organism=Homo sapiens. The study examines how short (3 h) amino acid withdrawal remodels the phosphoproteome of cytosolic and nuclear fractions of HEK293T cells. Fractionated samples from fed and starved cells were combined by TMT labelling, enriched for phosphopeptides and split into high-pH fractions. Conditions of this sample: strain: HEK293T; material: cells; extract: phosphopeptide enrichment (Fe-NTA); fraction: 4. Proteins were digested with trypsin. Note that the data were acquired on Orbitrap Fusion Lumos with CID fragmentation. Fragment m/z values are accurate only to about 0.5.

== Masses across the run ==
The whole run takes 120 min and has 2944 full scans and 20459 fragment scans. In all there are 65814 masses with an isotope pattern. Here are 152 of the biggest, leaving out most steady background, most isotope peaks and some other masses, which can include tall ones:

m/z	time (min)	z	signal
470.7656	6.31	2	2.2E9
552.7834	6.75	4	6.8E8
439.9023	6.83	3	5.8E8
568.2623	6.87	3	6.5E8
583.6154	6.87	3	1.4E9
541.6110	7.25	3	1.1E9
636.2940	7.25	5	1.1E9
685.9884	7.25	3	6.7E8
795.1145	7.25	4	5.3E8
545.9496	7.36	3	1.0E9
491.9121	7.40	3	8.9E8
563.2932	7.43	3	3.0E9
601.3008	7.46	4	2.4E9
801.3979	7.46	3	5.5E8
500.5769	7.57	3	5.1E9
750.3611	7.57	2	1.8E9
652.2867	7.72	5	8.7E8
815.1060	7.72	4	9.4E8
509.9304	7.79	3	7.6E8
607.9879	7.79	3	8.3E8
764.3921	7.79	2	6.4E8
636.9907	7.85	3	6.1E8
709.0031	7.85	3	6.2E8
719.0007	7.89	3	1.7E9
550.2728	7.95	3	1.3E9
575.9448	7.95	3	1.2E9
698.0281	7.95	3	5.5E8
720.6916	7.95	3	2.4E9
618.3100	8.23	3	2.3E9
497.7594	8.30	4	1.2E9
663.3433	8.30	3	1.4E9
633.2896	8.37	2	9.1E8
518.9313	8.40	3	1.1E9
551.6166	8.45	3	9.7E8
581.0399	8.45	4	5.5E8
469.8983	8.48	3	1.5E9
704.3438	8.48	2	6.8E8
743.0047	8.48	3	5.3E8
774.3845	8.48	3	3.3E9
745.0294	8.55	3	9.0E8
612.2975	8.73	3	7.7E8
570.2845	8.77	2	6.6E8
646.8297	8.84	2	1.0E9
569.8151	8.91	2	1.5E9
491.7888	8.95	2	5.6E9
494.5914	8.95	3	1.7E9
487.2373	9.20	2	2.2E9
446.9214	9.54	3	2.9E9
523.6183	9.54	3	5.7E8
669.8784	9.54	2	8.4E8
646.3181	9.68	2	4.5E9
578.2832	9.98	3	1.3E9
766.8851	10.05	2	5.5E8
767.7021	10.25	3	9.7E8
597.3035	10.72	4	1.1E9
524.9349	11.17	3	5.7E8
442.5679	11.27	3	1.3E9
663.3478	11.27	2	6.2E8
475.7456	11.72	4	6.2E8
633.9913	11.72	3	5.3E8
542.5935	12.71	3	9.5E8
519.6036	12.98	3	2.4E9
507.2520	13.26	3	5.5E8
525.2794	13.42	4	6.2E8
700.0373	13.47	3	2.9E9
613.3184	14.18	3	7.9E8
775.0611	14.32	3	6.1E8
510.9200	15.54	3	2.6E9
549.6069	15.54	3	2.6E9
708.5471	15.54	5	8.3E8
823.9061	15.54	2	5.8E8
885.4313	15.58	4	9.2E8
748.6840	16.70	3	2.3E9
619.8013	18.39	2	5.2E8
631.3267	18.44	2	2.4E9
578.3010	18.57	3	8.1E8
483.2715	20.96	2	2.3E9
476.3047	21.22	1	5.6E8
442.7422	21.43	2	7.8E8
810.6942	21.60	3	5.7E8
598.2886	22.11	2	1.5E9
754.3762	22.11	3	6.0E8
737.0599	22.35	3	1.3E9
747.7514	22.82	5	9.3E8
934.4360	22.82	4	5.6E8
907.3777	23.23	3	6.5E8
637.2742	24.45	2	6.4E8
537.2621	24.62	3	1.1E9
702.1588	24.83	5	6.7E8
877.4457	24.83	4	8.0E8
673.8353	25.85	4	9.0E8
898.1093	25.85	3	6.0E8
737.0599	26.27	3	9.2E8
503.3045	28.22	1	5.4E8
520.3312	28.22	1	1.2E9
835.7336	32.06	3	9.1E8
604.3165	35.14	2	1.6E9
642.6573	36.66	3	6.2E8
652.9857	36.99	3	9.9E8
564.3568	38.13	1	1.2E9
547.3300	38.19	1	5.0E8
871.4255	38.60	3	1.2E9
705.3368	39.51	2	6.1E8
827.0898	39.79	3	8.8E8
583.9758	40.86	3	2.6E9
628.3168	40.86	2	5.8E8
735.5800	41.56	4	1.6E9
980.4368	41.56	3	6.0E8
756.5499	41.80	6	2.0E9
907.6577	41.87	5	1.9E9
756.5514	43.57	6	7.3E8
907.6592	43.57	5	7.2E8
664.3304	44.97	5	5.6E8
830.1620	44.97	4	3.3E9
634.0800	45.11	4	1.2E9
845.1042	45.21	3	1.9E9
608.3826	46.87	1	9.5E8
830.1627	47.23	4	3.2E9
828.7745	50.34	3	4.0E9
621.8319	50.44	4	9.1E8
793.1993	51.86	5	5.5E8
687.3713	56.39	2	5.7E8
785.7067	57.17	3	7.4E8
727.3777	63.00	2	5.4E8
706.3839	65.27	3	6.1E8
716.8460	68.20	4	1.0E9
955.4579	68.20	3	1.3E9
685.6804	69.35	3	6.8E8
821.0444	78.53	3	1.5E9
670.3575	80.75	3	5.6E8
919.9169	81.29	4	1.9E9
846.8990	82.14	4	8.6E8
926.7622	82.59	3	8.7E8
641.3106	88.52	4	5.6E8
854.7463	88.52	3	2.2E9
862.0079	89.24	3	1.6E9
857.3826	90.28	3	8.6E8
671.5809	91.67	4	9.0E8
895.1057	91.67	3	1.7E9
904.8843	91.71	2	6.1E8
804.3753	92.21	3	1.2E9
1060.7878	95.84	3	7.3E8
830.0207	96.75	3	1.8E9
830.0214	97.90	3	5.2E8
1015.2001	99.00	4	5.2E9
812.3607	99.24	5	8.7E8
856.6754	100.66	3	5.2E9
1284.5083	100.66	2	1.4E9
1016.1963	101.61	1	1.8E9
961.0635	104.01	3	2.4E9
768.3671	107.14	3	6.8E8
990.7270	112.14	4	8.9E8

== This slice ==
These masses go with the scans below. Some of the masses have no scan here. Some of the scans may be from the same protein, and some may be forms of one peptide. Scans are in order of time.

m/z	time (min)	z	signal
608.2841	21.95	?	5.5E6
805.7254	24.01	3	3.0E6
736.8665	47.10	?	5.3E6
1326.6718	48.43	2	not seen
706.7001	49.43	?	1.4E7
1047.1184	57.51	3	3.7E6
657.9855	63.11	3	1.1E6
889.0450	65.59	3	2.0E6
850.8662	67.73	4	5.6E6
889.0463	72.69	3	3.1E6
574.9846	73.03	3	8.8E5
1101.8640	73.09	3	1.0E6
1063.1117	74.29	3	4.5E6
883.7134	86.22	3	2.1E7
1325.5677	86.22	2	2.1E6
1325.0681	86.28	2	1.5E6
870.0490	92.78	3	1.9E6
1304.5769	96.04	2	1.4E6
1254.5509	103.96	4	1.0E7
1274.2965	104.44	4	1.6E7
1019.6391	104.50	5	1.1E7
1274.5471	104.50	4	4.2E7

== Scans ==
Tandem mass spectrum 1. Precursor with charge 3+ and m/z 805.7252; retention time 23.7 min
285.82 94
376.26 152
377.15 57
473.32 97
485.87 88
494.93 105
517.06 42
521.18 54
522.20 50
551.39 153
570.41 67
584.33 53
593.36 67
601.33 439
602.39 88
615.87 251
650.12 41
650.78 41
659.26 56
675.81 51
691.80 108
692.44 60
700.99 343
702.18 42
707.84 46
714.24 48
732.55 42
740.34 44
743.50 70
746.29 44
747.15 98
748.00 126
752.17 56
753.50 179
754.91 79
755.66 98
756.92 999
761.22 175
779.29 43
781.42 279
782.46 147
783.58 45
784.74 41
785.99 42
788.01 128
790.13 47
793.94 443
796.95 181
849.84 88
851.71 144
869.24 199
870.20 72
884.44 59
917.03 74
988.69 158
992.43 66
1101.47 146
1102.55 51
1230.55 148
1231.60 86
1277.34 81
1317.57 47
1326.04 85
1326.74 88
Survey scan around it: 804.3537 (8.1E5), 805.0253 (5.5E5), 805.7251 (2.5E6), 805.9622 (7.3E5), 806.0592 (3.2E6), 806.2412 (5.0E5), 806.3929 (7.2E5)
Potential peptides:
1) (tmt)-AESPESSAIESTQST(ph)PQK(tmt), 85%
2) (tmt)-AESPESSAIESTQS(ph)TPQK(tmt), 15%
From: Sister chromatid cohesion protein PDS5 homolog B (PDS5B, Q9NTI5)
Identified fragments for the leading candidate:
376.26: y1
494.93: b8^2+
551.39: b9^2+
584.33: y3-NH3
593.36: y8^2+
601.33: y3
602.39: y3 iso1
615.87: b10^2+
659.26: b11^2+
700.99: y11-H3PO4^2+ or b12-H2O^2+
714.24: y10^2+
788.01: y13-H3PO4^2+
869.24: y5
870.20: y5 iso1
1101.47: b9
1102.55: b9 iso1
1230.55: b10
1231.60: b10 iso1
1317.57: b11

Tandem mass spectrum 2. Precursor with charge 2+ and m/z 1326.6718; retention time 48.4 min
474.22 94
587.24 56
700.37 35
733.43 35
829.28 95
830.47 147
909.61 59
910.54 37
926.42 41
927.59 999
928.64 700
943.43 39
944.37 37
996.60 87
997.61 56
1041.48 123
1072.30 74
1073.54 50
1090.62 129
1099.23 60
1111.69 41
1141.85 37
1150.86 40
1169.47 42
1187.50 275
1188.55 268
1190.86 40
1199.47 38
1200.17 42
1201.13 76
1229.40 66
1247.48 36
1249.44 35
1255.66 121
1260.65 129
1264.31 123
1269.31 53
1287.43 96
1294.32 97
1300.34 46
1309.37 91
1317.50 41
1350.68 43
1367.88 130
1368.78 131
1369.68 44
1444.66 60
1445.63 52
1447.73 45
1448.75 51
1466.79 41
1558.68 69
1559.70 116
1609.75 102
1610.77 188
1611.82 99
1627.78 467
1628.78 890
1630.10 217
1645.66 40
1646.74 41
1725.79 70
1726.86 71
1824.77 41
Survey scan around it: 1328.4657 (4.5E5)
Potential peptides:
1) (tmt)-EDILENEDEQNS(ph)PPK(tmt)K(tmt), 99%
From: Sister chromatid cohesion protein PDS5 homolog B (PDS5B, Q9NTI5)
Identified fragments:
474.22: b2
587.24: b3
700.37: b4
733.43: y2
829.28: b5
830.47: y3
909.61: y4-H2O
926.42: b6-NH3
927.59: y4
928.64: y4 iso1
943.43: b6
996.60: y5-H3PO4
997.61: y5-H3PO4 iso1
1041.48: y14-H3PO4^2+
1169.47: b8-H2O
1187.50: b8
1367.88: y8-H3PO4
1368.78: y8-H3PO4 iso1
1444.66: b10
1445.63: b10 iso1
1447.73: y8-H2O
1448.75: y8-NH3
1558.68: b11
1627.78: b12-H3PO4

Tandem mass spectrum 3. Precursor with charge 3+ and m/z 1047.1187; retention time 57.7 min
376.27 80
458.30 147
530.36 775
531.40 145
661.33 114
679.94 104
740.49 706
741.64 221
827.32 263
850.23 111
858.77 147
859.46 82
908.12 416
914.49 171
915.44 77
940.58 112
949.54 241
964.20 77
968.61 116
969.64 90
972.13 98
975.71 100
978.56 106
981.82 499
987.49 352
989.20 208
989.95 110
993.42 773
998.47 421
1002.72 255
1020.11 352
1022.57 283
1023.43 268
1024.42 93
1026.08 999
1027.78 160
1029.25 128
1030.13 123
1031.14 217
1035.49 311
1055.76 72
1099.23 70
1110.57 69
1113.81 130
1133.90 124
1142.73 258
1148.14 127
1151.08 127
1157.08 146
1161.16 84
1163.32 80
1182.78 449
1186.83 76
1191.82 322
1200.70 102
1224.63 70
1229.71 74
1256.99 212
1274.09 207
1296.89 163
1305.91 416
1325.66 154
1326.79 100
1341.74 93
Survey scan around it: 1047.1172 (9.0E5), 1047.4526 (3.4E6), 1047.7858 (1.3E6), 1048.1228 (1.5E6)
Potential peptides:
1) (tmt)-LDSSEM(ox)DHS(ph)ENEDYTM(ox)SSPLPGK(tmt), 50%
2) (tmt)-LDSS(ph)EM(ox)DHSENEDYTM(ox)SSPLPGK(tmt), 25%
3) (tmt)-LDS(ph)SEM(ox)DHSENEDYTM(ox)SSPLPGK(tmt), 20%
From: Sister chromatid cohesion protein PDS5 homolog B (PDS5B, Q9NTI5)
Identified fragments for the leading candidate:
376.27: y1
458.30: b2
530.36: y3
531.40: y3 iso1
679.94: b10-H3PO4^2+
740.49: y5
741.64: y5 iso1
850.23: b12^2+
858.77: b13-H3PO4^2+
908.12: b13^2+
914.49: y7
915.44: y7 iso1
940.58: b14-H3PO4^2+
989.20: b14^2+
1157.08: b17^2+
1200.70: b18^2+
1256.99: b20-H3PO4^2+
1305.91: b20^2+
1325.66: y10
1326.79: y10 iso1
1341.74: y21^2+

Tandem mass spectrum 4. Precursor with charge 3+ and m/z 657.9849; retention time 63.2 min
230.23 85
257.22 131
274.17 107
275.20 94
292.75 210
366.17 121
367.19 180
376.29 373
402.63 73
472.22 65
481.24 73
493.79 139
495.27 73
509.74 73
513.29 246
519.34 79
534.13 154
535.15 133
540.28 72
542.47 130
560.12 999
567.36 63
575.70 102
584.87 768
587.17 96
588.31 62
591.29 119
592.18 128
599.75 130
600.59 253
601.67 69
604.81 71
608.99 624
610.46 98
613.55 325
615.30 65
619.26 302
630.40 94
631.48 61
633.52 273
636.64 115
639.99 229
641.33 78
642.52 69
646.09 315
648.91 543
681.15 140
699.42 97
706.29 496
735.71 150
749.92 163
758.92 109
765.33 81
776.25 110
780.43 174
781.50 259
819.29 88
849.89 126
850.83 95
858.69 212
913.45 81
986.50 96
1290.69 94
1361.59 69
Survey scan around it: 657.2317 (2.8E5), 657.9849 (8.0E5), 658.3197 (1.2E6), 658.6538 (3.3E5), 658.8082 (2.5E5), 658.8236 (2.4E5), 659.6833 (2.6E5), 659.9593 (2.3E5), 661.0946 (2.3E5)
Potential peptides:
1) (tmt)-DFVDLS(ph)TGEDAHK(tmt), 95%
From: Translation initiation factor eIF2 assembly protein (CDC123, O75794)
Identified fragments:
257.22: y2^2+
292.75: y3^2+
376.29: y1
493.79: y7^2+ or b6^2+
513.29: y2
567.36: y3-NH3
584.87: y9-H3PO4^2+
591.29: b3
646.09: b10-H3PO4^2+
699.42: y4
706.29: b4
749.92: b12-H3PO4^2+
765.33: y12-H3PO4^2+
819.29: b5
986.50: y7 or b6
1290.69: b10-H3PO4
1361.59: b11-H3PO4

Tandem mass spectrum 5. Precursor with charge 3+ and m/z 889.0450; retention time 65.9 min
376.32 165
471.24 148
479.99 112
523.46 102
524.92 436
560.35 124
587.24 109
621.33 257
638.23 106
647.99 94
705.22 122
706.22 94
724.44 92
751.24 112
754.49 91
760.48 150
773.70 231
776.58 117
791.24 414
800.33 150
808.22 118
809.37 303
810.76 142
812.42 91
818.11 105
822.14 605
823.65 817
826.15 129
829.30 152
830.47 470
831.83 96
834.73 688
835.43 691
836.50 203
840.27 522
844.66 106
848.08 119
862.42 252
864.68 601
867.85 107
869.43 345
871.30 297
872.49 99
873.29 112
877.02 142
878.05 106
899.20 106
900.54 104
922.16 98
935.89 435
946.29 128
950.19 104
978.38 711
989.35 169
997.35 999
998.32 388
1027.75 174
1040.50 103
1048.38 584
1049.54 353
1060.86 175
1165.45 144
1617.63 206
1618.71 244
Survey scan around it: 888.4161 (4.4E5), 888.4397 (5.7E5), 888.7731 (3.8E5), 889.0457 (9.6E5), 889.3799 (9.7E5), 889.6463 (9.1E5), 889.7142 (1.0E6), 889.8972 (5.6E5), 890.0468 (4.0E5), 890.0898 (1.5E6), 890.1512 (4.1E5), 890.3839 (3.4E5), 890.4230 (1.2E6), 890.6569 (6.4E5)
Potential peptides:
1) (tmt)-SAMDS(ph)PVPASM(ox)FAPEPSS(ph)PGAAR, 80%
2) (tmt)-S(ph)AMDSPVPASM(ox)FAPEPSS(ph)PGAAR, 5%
From: GTP-binding protein 1 (GTPBP1, O00178)
Identified fragments for the leading candidate:
471.24: y5
524.92: y10^2+
560.35: y11^2+
638.23: y6
724.44: y8-H3PO4
751.24: y14^2+
760.48: b13-H3PO4^2+
773.70: b12^2+
800.33: b6-H3PO4 or b13-H2O^2+
809.37: b13^2+
822.14: y8
834.73: y16^2+
873.29: b15-H3PO4^2+
922.16: b16-H3PO4^2+ or b15^2+
997.35: b7
998.32: b7 iso1
1048.38: y10
1049.54: y10 iso1
1165.45: b9
1617.63: b13
1618.71: b13 iso1

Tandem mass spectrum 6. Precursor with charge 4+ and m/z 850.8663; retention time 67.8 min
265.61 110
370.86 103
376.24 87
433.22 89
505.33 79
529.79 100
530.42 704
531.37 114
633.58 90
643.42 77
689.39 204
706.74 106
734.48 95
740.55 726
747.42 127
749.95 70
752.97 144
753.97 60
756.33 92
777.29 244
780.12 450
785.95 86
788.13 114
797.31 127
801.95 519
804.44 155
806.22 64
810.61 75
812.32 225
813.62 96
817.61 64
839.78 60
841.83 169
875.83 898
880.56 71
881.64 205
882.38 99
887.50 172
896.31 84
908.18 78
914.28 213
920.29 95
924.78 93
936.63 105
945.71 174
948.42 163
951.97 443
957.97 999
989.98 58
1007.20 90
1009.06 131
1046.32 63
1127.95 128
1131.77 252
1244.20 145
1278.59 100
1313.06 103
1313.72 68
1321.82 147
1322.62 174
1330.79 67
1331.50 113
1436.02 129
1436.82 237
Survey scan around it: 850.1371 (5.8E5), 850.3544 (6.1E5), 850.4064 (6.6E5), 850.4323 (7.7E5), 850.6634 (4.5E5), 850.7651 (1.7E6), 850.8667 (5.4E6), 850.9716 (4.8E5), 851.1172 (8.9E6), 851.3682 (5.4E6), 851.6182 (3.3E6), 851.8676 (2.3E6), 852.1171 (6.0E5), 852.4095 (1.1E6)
Potential peptides:
1) (tmt)-GRLDSS(ph)EMDHS(ph)ENEDYTMSSPLPGK(tmt), 35%
2) (tmt)-GRLDS(ph)SEMDHS(ph)ENEDYTMSSPLPGK(tmt), 30%
3) (tmt)-GRLDS(ph)S(ph)EMDHSENEDYTMSSPLPGK(tmt), 20%
From: Sister chromatid cohesion protein PDS5 homolog B (PDS5B, Q9NTI5)
Identified fragments for the leading candidate:
370.86: y5^2+ or b5-H2O^2+
376.24: y1
433.22: y2
530.42: y3
531.37: y3 iso1
740.55: y5
777.29: y12^2+ or y18-H2O^3+
810.61: y6-NH3
875.83: b13-H3PO4^2+ or y20-H2O^3+
920.29: b21^3+
924.78: b13^2+
957.97: b22^3+
1046.32: b15^2+
1127.95: b16^2+
1244.20: b18^2+
1278.59: b19-H2O^2+
1313.06: y20-H2O^2+
1330.79: b21-H3PO4^2+
1436.02: b22^2+ or b23-H3PO4^2+

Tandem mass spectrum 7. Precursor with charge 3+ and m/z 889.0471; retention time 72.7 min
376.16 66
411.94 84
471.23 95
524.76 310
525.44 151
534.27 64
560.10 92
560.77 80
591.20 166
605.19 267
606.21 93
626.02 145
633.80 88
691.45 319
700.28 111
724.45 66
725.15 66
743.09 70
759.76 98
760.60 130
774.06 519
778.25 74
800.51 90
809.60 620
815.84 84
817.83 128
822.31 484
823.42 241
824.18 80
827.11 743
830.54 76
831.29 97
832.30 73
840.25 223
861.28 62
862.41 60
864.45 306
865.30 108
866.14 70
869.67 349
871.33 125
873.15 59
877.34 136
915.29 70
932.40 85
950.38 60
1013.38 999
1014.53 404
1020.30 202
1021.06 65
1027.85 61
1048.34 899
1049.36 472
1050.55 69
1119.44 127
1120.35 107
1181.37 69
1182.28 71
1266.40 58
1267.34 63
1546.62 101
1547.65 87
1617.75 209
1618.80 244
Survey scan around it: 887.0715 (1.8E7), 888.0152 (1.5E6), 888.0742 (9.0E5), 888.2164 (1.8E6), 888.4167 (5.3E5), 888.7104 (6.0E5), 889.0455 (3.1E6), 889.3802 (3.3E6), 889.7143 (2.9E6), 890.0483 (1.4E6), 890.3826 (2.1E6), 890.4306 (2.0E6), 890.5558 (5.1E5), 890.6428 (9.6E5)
Potential peptides:
1) (tmt)-SAM(ox)DS(ph)PVPASMFAPEPSS(ph)PGAAR, 70%
2) (tmt)-SAM(ox)DS(ph)PVPASMFAPEPS(ph)SPGAAR, 15%
3) (tmt)-S(ph)AM(ox)DSPVPASMFAPEPSS(ph)PGAAR, 5%
From: GTP-binding protein 1 (GTPBP1, O00178)
Identified fragments for the leading candidate:
411.94: y8^2+
471.23: y5
524.76: y10^2+
560.10: y11^2+
591.20: b9^2+
633.80: y12^2+
691.45: b11-H2O^2+
700.28: b11^2+
724.45: y8-H3PO4
743.09: y14^2+
760.60: b13-H3PO4^2+
774.06: b12^2+
778.25: y15^2+
800.51: b13-H2O^2+
809.60: b13^2+
817.83: y16-H2O^2+
822.31: y8
823.42: y8 iso1
827.11: y16^2+
915.29: b7-H3PO4
950.38: y10-H3PO4
1013.38: b7
1048.34: y10
1049.36: y10 iso1
1119.44: y11
1120.35: y11 iso1
1181.37: b9
1266.40: y12
1546.62: b12
1547.65: b12 iso1
1617.75: b13
1618.80: b13 iso1

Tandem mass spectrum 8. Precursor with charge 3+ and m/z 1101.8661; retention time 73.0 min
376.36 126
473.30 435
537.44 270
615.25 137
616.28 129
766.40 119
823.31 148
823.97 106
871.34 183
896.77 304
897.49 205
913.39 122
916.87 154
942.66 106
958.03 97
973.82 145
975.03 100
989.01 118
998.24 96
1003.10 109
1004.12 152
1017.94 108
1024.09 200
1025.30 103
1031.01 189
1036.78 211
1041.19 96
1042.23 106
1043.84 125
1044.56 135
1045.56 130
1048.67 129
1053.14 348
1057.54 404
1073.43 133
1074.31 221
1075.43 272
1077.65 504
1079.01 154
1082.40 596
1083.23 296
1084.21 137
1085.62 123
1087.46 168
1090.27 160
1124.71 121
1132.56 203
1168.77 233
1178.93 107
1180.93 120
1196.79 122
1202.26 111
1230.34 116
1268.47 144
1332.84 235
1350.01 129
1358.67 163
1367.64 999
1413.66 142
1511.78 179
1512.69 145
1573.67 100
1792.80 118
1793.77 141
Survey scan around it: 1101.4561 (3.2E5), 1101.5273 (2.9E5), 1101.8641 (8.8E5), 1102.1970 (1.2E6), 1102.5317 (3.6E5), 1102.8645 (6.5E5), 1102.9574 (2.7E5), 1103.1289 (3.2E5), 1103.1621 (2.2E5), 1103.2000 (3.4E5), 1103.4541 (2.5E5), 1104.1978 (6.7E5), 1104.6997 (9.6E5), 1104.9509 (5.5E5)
Potential peptides:
1) (tmt)-RNDEITDESLENFPSSTVAGGSQS(ph)PK(tmt), 95%
2) (tmt)-RNDEITDESLENFPSSTVAGGS(ph)QSPK(tmt), 5%
From: Protein artemis (DCLRE1C, Q96SD1)
Identified fragments for the leading candidate:
376.36: y1
473.30: y2
537.44: b7^2+
615.25: b3
766.40: b11^2+
823.31: b12^2+
871.34: y7-H3PO4
896.77: b13^2+
942.66: y8-H3PO4 or y16-H2O^2+
989.01: b15^2+
1073.43: b7
1124.71: y20-H3PO4^2+
1132.56: b18^2+
1196.79: b20^2+
1268.47: b22^2+
1332.84: b23^2+
1367.64: b24-H3PO4^2+
1413.66: y13-H3PO4
1511.78: y13
1512.69: y13 iso1
1792.80: b13
1793.77: b13 iso1

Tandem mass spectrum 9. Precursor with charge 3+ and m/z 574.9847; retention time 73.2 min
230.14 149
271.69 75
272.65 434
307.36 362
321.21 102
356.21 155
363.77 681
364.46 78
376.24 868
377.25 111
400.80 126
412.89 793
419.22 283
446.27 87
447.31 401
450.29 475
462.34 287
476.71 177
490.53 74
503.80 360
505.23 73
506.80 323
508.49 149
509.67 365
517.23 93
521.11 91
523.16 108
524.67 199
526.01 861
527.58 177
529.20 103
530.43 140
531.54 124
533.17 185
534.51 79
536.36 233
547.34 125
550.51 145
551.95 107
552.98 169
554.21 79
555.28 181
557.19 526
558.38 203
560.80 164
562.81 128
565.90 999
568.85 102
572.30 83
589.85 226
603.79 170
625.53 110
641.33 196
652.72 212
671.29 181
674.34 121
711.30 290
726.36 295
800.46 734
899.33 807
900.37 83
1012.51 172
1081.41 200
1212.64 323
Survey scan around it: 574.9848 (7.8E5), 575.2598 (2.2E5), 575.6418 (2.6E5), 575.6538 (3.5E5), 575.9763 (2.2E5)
Potential peptides:
1) (tmt)-NVEVEVLS(ph)PAK(tmt), 99%
From: Zinc finger protein 518B (ZNF518B, Q9C0D4)
Identified fragments:
272.65: y3^2+
307.36: y4-H3PO4^2+
356.21: y4^2+
363.77: y5-H3PO4^2+
376.24: y1
377.25: y1 iso1
400.80: b5^2+
412.89: y5^2+
447.31: y2
450.29: b6^2+
462.34: y6^2+
506.80: b7^2+
555.28: b3-NH3
572.30: b3
589.85: b9-H3PO4^2+
625.53: b10-H3PO4^2+
641.33: y9^2+ or y10-H3PO4^2+
671.29: b4
674.34: b10^2+
711.30: y4
800.46: b5
899.33: b6
900.37: b6 iso1
1012.51: b7

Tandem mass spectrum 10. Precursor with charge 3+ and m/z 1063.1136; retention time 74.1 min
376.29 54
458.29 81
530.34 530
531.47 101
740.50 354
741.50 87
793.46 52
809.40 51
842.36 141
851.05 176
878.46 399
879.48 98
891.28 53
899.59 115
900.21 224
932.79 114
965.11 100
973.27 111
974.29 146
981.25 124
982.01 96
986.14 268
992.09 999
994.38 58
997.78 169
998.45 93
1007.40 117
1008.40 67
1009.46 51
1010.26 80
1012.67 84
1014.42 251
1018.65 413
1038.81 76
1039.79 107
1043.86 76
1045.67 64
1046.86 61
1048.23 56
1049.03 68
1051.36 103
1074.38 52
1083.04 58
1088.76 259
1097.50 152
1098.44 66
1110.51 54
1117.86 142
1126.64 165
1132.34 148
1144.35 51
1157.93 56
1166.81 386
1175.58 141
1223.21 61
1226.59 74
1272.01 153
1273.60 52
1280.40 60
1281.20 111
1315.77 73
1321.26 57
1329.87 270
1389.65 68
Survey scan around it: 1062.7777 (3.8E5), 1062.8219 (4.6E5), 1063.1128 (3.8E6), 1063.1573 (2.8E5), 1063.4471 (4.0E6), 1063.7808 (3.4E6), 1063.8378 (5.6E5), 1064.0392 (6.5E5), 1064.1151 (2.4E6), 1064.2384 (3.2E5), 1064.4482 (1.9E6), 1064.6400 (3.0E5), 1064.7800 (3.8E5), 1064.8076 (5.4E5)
Potential peptides:
1) (tmt)-LDSSEMDHS(ph)ENEDYTMSS(ph)PLPGK(tmt), 70%
2) (tmt)-LDSS(ph)EMDHSENEDYTMSS(ph)PLPGK(tmt), 10%
3) (tmt)-LDSSEMDHS(ph)ENEDYTMS(ph)SPLPGK(tmt), 10%
4) (tmt)-LDS(ph)SEMDHSENEDYTMSS(ph)PLPGK(tmt), 5%
From: Sister chromatid cohesion protein PDS5 homolog B (PDS5B, Q9NTI5)
Identified fragments for the leading candidate:
376.29: y1
458.29: b2
530.34: y3
531.47: y3 iso1
740.50: y5
741.50: y5 iso1
793.46: b12-H3PO4^2+
809.40: y6-H3PO4
842.36: b12^2+
851.05: b13-H3PO4^2+
878.46: y21-H3PO4^3+
900.21: b13^2+
932.79: b14-H3PO4^2+
981.25: b14^2+
994.38: y7
1007.40: b7
1008.40: b7 iso1
1048.23: b16-H3PO4^2+
1097.50: b16^2+
1126.64: b8-H2O
1144.35: b8
1175.58: b18-H3PO4^2+
1226.59: y9
1280.40: b20-H3PO4^2+
1329.87: b20^2+
1389.65: y10

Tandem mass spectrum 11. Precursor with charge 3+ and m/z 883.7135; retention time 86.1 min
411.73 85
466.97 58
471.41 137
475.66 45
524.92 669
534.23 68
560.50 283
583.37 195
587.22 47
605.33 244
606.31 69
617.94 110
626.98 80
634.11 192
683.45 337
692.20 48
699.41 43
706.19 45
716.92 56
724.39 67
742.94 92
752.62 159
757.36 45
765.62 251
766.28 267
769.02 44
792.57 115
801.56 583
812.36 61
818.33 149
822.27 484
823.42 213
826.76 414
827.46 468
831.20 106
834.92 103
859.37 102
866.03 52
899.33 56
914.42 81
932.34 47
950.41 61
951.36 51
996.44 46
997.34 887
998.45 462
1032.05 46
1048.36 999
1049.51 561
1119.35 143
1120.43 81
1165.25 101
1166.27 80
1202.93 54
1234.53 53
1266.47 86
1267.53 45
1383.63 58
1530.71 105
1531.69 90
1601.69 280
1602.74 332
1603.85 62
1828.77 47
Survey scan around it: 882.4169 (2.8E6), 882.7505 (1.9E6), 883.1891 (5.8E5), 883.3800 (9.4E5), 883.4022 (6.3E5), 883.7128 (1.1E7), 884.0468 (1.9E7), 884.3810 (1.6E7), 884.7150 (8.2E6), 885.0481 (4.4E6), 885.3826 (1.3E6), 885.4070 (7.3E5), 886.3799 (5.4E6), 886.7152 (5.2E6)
Potential peptides:
1) (tmt)-SAMDS(ph)PVPASMFAPEPSS(ph)PGAAR, 80%
2) (tmt)-SAMDS(ph)PVPASMFAPEPS(ph)SPGAAR, 15%
From: GTP-binding protein 1 (GTPBP1, O00178)
Identified fragments for the leading candidate:
411.73: y8^2+
471.41: y5
475.66: y10-H3PO4^2+
524.92: y10^2+
560.50: y11^2+
583.37: b9^2+
634.11: b4 or y12^2+
683.45: b11-H2O^2+
692.20: b11^2+
699.41: y13^2+
716.92: b12-H3PO4^2+
724.39: y8-H3PO4
742.94: y14^2+
752.62: b13-H3PO4^2+
766.28: b12^2+
792.57: b13-H2O^2+
801.56: b13^2+
818.33: y16-NH3^2+ or y16-H2O^2+
822.27: y8
823.42: y8 iso1
826.76: y16^2+
899.33: b7-H3PO4
914.42: b15^2+
950.41: y10-H3PO4
996.44: b8-H3PO4
997.34: b7
998.45: b7 iso1
1048.36: y10
1049.51: y10 iso1
1119.35: y11
1120.43: y11 iso1
1165.25: b9
1166.27: b9 iso1
1234.53: b10-H2O
1266.47: y12
1267.53: y12 iso1
1383.63: b11
1530.71: b12
1531.69: b12 iso1
1601.69: b13
1602.74: b13 iso1

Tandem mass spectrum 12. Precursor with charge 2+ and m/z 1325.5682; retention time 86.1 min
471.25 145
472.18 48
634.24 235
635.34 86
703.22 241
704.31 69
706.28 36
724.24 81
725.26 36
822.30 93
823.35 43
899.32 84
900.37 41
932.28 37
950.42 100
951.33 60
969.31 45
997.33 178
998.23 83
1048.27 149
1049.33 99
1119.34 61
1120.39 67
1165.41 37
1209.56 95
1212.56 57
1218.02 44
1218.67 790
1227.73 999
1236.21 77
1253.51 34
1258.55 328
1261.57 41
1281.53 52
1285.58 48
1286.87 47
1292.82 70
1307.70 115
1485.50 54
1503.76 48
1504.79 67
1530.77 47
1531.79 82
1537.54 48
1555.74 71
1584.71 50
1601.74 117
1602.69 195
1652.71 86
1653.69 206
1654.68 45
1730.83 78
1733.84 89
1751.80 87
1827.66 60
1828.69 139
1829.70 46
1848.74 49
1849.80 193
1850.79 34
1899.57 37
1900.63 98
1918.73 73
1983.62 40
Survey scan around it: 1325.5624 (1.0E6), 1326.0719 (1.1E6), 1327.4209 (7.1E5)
Potential peptides:
1) (tmt)-SAMDS(ph)PVPASMFAPEPSS(ph)PGAAR as its M+1 isotope, 85%
2) (tmt)-SAMDS(ph)PVPASMFAPEPS(ph)SPGAAR as its M+1 isotope, 10%
From: GTP-binding protein 1 (GTPBP1, O00178)
Identified fragments for the leading candidate:
471.25: y5
472.18: y5 iso1
634.24: b4
635.34: b4 iso1
703.22: b5-H3PO4
704.31: b5-H3PO4 iso1
724.24: y8-H3PO4
725.26: y7
822.30: y8
823.35: y8 iso1
899.32: b7-H3PO4
900.37: b7-H3PO4 iso1
950.42: y10-H3PO4
951.33: y9
969.31: a7
997.33: b7
998.23: b7 iso1
1048.27: y10
1049.33: y10 iso1
1119.34: y11
1165.41: b9
1285.58: b11-H3PO4
1503.76: b13-H3PO4
1530.77: b12
1537.54: y15-H2O
1555.74: y15
1601.74: b13
1652.71: y16
1653.69: y17-H3PO4
1654.68: y17-H3PO4 iso1
1733.84: y17-H2O
1751.80: y17
1827.66: b15
1848.74: y18

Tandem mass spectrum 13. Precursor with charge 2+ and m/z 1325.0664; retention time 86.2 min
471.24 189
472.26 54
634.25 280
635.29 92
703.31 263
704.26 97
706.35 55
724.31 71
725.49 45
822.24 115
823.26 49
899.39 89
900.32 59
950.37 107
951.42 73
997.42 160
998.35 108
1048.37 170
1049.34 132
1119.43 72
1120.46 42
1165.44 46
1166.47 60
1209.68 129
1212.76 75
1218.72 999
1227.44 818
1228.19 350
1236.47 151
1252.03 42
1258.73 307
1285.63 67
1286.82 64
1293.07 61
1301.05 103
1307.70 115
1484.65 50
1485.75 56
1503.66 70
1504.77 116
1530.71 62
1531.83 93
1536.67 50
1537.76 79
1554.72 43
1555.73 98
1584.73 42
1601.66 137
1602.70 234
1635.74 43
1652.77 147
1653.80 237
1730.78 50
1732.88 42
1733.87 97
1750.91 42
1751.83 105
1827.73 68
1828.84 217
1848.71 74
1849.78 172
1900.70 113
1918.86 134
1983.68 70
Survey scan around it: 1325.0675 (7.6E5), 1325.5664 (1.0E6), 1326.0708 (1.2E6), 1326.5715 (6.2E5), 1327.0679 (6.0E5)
Potential peptides:
1) (tmt)-SAMDS(ph)PVPASMFAPEPSS(ph)PGAAR, 85%
2) (tmt)-SAMDS(ph)PVPASMFAPEPS(ph)SPGAAR, 10%
From: GTP-binding protein 1 (GTPBP1, O00178)
Identified fragments for the leading candidate:
471.24: y5
472.26: y5 iso1
634.25: b4
635.29: b4 iso1
703.31: b5-H3PO4
704.26: b5-H3PO4 iso1
724.31: y8-H3PO4
822.24: y8
823.26: y8 iso1
899.39: b7-H3PO4
900.32: b7-H3PO4 iso1
950.37: y10-H3PO4
997.42: b7
998.35: b7 iso1
1048.37: y10
1049.34: y10 iso1
1119.43: y11
1120.46: y11 iso1
1165.44: b9
1285.63: b11-H3PO4
1286.82: b11-H3PO4 iso1
1484.65: y14
1485.75: y14 iso1
1503.66: b13-H3PO4
1530.71: b12
1537.76: y15-H2O
1554.72: y16-H3PO4
1555.73: y15
1601.66: b13
1635.74: y16-NH3
1652.77: y16
1653.80: y17-H3PO4
1750.91: y18-H3PO4
1751.83: y17
1827.73: b15
1848.71: y18

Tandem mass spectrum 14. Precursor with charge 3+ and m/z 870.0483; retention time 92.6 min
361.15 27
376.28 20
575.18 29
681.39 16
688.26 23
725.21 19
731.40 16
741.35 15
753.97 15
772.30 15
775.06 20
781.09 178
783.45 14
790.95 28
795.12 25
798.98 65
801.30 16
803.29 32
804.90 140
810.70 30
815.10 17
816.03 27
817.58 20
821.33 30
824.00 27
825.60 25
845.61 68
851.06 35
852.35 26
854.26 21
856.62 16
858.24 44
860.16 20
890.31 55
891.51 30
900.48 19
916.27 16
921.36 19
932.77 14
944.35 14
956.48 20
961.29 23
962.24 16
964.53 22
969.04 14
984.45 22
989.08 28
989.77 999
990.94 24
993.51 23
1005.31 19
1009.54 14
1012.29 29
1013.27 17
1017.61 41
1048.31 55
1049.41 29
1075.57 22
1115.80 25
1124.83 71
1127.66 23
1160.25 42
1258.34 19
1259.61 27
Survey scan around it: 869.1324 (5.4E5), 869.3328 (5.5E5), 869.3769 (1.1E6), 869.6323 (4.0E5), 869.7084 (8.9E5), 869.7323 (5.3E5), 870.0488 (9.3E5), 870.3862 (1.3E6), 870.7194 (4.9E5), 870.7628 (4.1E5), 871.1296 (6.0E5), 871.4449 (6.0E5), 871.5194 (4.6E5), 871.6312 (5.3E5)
Potential peptides:
1) (tmt)-SQSSS(ph)LLDMGNMSASDLDVADR, 30%
2) (tmt)-SQSS(ph)SLLDMGNMSASDLDVADR, 30%
3) (tmt)-SQS(ph)SSLLDMGNMSASDLDVADR, 25%
4) (tmt)-S(ph)QSSSLLDMGNMSASDLDVADR, 15%
From: Exocyst complex component 1 (EXOC1, Q9NV70)
Identified fragments for the leading candidate:
361.15: y3
575.18: y5
781.09: b12^2+
798.98: y15^2+
801.30: b6-H3PO4
803.29: y7
810.70: b14-H3PO4^2+
854.26: b15-H3PO4^2+
890.31: y8
984.45: a7
989.77: y19-H3PO4^2+
1048.31: y10
1049.41: y10 iso1
1075.57: b19-H3PO4^2+

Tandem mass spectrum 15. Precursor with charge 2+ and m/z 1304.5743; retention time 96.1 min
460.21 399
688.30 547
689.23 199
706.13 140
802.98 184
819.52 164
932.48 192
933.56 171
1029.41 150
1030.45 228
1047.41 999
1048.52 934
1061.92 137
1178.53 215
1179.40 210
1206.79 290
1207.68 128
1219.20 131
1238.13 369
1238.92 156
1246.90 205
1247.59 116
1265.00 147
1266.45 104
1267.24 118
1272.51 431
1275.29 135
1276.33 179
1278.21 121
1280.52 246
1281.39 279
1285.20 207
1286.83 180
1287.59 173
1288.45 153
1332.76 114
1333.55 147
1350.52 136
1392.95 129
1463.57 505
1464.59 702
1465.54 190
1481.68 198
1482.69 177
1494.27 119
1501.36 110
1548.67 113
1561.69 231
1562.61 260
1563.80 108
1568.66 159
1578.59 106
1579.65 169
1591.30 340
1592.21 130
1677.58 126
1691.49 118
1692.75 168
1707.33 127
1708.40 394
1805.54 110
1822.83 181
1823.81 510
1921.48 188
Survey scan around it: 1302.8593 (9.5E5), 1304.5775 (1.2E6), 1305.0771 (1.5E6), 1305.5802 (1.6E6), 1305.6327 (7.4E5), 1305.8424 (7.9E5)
Potential peptides:
1) (tmt)-SQSSSLLDMGNMS(ph)ASDLDVADR, 55%
2) (tmt)-SQSSSLLDMGNMSAS(ph)DLDVADR, 30%
From: Exocyst complex component 1 (EXOC1, Q9NV70)
Identified fragments for the leading candidate:
460.21: y4
688.30: y6
819.52: b6
932.48: b7
1029.41: b8-H2O
1030.45: y10-H3PO4 or b8-NH3
1047.41: b8
1178.53: b9
1463.57: y14-H3PO4
1561.69: y14
1562.61: y14 iso1
1578.59: y15-H3PO4
1822.83: b16-H3PO4

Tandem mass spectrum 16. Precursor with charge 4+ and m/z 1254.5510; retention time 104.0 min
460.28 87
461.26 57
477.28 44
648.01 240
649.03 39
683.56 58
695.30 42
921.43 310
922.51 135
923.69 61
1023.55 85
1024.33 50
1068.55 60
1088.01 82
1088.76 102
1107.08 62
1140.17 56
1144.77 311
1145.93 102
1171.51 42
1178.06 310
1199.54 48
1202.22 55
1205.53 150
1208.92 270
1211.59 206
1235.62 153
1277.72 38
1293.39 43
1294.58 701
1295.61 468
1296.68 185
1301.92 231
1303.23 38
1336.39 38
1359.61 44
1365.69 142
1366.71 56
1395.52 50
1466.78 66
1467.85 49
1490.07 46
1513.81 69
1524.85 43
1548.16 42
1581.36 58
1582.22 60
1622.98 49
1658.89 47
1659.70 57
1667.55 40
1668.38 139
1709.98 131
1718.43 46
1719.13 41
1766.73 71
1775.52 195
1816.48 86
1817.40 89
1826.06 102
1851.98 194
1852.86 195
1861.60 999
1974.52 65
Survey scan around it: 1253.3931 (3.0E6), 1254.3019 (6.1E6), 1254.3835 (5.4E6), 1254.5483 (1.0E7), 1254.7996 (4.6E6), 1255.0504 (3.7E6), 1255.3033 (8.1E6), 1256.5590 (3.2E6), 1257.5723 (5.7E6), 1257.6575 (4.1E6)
Potential peptides:
1) (tmt)-DDPPTHSQPDS(ph)DDEAEEIQWSDDENTATLTAPEFPEFATK(tmt) as its M+1 isotope, 25%
2) (tmt)-DDPPTHSQPDS(ph)DDEAEEIQ(deam)WSDDENTATLTAPEFPEFATK(tmt), 25%
3) (tmt)-DDPPTHSQPDS(ph)DDEAEEIQWSDDEN(deam)TATLTAPEFPEFATK(tmt), 15%
4) (tmt)-DDPPTHSQ(deam)PDS(ph)DDEAEEIQWSDDENTATLTAPEFPEFATK(tmt), 15%
From: Translation initiation factor eIF2 assembly protein (CDC123, O75794), if the peptide is right
Identified fragments for the leading candidate:
460.28: b2 or y2-NH3
477.28: y2
648.01: y9^2+
695.30: y4
921.43: y6
922.51: y6 iso1
1023.55: b16^2+
1068.55: y7
1088.01: b17^2+
1144.77: b18^2+
1208.92: b19^2+
1294.58: y9
1295.61: y9 iso1
1301.92: b20^2+
1365.69: y10
1366.71: y10 iso1
1466.78: y11
1467.85: y11 iso1
1667.55: b27^2+
1816.48: b30-H2O^2+ or b30-NH3^2+
1851.98: b31-H2O^2+

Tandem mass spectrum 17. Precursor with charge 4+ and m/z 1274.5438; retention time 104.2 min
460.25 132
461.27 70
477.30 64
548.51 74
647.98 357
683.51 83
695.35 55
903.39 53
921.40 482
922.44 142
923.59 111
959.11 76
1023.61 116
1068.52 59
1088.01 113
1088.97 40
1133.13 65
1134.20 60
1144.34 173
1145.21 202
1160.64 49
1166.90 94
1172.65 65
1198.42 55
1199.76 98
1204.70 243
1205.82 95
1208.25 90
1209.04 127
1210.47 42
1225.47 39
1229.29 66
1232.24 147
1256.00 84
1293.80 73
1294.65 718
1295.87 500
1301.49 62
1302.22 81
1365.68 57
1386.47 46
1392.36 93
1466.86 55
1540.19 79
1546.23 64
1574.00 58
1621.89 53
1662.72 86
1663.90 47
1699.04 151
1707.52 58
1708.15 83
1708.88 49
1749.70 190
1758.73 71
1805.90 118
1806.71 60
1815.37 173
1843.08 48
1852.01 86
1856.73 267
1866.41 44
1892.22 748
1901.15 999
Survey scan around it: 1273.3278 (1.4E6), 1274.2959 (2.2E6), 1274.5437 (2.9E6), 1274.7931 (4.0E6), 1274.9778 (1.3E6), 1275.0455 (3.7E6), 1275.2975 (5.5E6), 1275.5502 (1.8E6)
Potential peptides:
1) (tmt)-DDPPTHSQPDS(ph)DDEAEEIQWS(ph)DDEN(deam)TATLTAPEFPEFATK(tmt), 15%
2) (tmt)-DDPPTHSQPDS(ph)DDEAEEIQWS(ph)DDENTATLTAPEFPEFATK(tmt) as its M+1 isotope, 15%
3) (tmt)-DDPPTHS(ph)QPDSDDEAEEIQWS(ph)DDENTATLTAPEFPEFATK(tmt) as its M+1 isotope, 15%
4) (tmt)-DDPPT(ph)HSQPDSDDEAEEIQWS(ph)DDENTATLTAPEFPEFATK(tmt) as its M+1 isotope, 10%
From: Translation initiation factor eIF2 assembly protein (CDC123, O75794), if the peptide is right
Identified fragments for the leading candidate:
460.25: b2
477.30: y2
548.51: y3
647.98: y9^2+
683.51: y10^2+
695.35: y4
903.39: y6-H2O
921.40: y6
922.44: y6 iso1
959.11: b15^2+
1023.61: b16^2+
1068.52: y7
1088.01: b17^2+
1144.34: b18^2+
1204.70: b9
1205.82: b9 iso1
1294.65: y9
1365.68: y10
1466.86: y11
1546.23: y38^3+
1699.04: y28-H3PO4^2+ or b27-H2O^2+
1708.15: b27^2+
1749.70: b28-H2O^2+
1758.73: b28^2+
1815.37: b29^2+
1856.73: b30-H2O^2+
1892.22: b31-H2O^2+
1901.15: b31^2+ or b32-H3PO4^2+

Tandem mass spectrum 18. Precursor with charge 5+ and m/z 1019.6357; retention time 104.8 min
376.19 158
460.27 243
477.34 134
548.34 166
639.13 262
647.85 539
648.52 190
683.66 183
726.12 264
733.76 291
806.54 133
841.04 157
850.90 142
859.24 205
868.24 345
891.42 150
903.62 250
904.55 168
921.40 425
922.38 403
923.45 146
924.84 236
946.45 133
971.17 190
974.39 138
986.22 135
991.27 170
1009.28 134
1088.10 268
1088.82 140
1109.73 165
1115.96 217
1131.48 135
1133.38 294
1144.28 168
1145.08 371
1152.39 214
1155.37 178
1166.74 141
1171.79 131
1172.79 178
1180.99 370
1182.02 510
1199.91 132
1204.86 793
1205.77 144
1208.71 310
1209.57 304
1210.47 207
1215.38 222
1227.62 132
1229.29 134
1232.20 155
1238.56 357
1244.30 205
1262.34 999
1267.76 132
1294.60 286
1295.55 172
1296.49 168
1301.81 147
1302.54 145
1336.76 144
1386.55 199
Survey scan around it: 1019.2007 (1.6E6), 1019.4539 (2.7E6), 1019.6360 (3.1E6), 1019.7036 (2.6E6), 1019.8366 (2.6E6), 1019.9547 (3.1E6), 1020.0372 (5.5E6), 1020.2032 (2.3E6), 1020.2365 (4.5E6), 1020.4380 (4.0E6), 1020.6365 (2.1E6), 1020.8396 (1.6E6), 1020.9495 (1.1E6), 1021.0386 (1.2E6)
Potential peptides:
1) (tmt)-DDPPTHSQPDS(ph)DDEAEEIQWS(ph)DDENTATLTAPEFPEFATK(tmt), 15%
2) (tmt)-DDPPTHS(ph)QPDSDDEAEEIQWS(ph)DDENTATLTAPEFPEFATK(tmt), 15%
3) (tmt)-DDPPT(ph)HSQPDSDDEAEEIQWS(ph)DDENTATLTAPEFPEFATK(tmt), 10%
4) (tmt)-DDPPTHSQPDS(ph)DDEAEEIQWSDDENT(ph)ATLTAPEFPEFATK(tmt), 10%
From: Translation initiation factor eIF2 assembly protein (CDC123, O75794), if the peptide is right
Identified fragments for the leading candidate:
376.19: y1
460.27: b2 or y2-NH3
477.34: y2
548.34: y3
647.85: y9^2+
841.04: y13^2+
921.40: y6
974.39: b16-H3PO4^2+
1088.10: b17^2+
1208.71: b19^2+
1294.60: y9
1295.55: y9 iso1
1301.81: b20^2+
1302.54: b10-NH3

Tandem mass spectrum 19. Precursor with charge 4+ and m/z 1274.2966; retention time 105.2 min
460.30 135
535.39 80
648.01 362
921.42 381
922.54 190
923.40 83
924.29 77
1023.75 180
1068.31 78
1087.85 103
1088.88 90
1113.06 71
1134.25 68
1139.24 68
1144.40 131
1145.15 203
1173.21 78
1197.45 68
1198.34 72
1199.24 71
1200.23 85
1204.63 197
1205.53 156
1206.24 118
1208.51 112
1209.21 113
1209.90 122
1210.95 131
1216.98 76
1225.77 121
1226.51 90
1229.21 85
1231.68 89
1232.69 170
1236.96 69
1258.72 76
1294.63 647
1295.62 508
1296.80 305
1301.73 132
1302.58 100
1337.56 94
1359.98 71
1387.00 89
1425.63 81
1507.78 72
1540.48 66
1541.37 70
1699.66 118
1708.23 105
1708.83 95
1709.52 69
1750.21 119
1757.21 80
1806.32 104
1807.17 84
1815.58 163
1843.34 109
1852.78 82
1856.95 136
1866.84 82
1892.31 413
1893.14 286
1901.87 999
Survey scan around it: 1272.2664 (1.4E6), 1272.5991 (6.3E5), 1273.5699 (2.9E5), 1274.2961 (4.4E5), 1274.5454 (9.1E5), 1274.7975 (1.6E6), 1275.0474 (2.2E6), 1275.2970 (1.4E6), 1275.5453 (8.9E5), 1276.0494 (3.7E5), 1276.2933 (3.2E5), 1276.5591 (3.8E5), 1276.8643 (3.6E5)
Potential peptides:
1) (tmt)-DDPPTHSQPDS(ph)DDEAEEIQWS(ph)DDENTATLTAPEFPEFATK(tmt), 15%
2) (tmt)-DDPPTHS(ph)QPDSDDEAEEIQWS(ph)DDENTATLTAPEFPEFATK(tmt), 15%
3) (tmt)-DDPPTHSQPDS(ph)DDEAEEIQWSDDENTAT(ph)LTAPEFPEFATK(tmt), 10%
4) (tmt)-DDPPTHSQPDS(ph)DDEAEEIQWSDDENT(ph)ATLTAPEFPEFATK(tmt), 10%
From: Translation initiation factor eIF2 assembly protein (CDC123, O75794), if the peptide is right
Identified fragments for the leading candidate:
460.30: b2 or y2-NH3
648.01: y9^2+
921.42: y6
922.54: y6 iso1
1023.75: b16^2+
1087.85: b17^2+
1144.40: b18^2+
1197.45: y8
1198.34: y20-H3PO4^2+
1204.63: b9
1205.53: b9 iso1
1208.51: b19^2+
1294.63: y9
1295.62: y9 iso1
1301.73: b20^2+
1699.66: b13-NH3
1709.52: b28-H3PO4^2+
1852.78: y15

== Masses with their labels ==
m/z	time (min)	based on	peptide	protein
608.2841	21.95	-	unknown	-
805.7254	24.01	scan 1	(tmt)-AESPESSAIESTQST(ph)PQK(tmt) (site uncertain)	PDS5B
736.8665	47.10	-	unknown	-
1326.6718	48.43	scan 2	(tmt)-EDILENEDEQNS(ph)PPK(tmt)K(tmt)	PDS5B
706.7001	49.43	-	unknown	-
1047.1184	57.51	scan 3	(tmt)-LDSSEM(ox)DHS(ph)ENEDYTM(ox)SSPLPGK(tmt) (site uncertain)	PDS5B
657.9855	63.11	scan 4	(tmt)-DFVDLS(ph)TGEDAHK(tmt)	CDC123
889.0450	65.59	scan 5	(tmt)-SAMDS(ph)PVPASM(ox)FAPEPSS(ph)PGAAR (site uncertain)	GTPBP1
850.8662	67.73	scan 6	(tmt)-GRLDSS(ph)EMDHS(ph)ENEDYTMSSPLPGK(tmt) (site uncertain)	PDS5B
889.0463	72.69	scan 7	(tmt)-SAM(ox)DS(ph)PVPASMFAPEPSS(ph)PGAAR (site uncertain)	GTPBP1
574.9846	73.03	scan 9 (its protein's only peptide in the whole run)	(tmt)-NVEVEVLS(ph)PAK(tmt)	ZNF518B (rests on one peptide)
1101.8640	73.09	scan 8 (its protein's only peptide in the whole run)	(tmt)-RNDEITDESLENFPSSTVAGGSQS(ph)PK(tmt) (site uncertain)	DCLRE1C (rests on one peptide)
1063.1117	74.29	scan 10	(tmt)-LDSSEMDHS(ph)ENEDYTMSS(ph)PLPGK(tmt) (site uncertain)	PDS5B
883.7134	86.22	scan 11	(tmt)-SAMDS(ph)PVPASMFAPEPSS(ph)PGAAR (site uncertain)	GTPBP1
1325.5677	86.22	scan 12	(tmt)-SAMDS(ph)PVPASMFAPEPSS(ph)PGAAR as its M+1 isotope (site uncertain)	GTPBP1
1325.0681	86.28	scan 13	(tmt)-SAMDS(ph)PVPASMFAPEPSS(ph)PGAAR (site uncertain)	GTPBP1
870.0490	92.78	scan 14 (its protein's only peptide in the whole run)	(tmt)-SQSSS(ph)LLDMGNMSASDLDVADR (site uncertain)	EXOC1 (rests on one peptide)
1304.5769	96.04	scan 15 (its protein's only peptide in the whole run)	(tmt)-SQSSSLLDMGNMS(ph)ASDLDVADR (site uncertain)	EXOC1 (rests on one peptide)
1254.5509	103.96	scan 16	(tmt)-DDPPTHSQPDS(ph)DDEAEEIQWSDDENTATLTAPEFPEFATK(tmt) as its M+1 isotope (only a guess)	CDC123, if the peptide is right
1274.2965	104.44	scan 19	(tmt)-DDPPTHSQPDS(ph)DDEAEEIQWS(ph)DDENTATLTAPEFPEFATK(tmt) (only a guess)	CDC123, if the peptide is right
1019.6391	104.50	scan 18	(tmt)-DDPPTHSQPDS(ph)DDEAEEIQWS(ph)DDENTATLTAPEFPEFATK(tmt) (only a guess)	CDC123, if the peptide is right
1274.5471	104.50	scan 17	(tmt)-DDPPTHSQPDS(ph)DDEAEEIQWS(ph)DDEN(deam)TATLTAPEFPEFATK(tmt) (only a guess)	CDC123, if the peptide is right

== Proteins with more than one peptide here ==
- Scans 1, 2, 3, 6 and 10: 4 peptides of Sister chromatid cohesion protein PDS5 homolog B (PDS5B, Q9NTI5). These scans cover residues 1172-1196, 1272-1287 and 1356-1373 of its 1447 residues.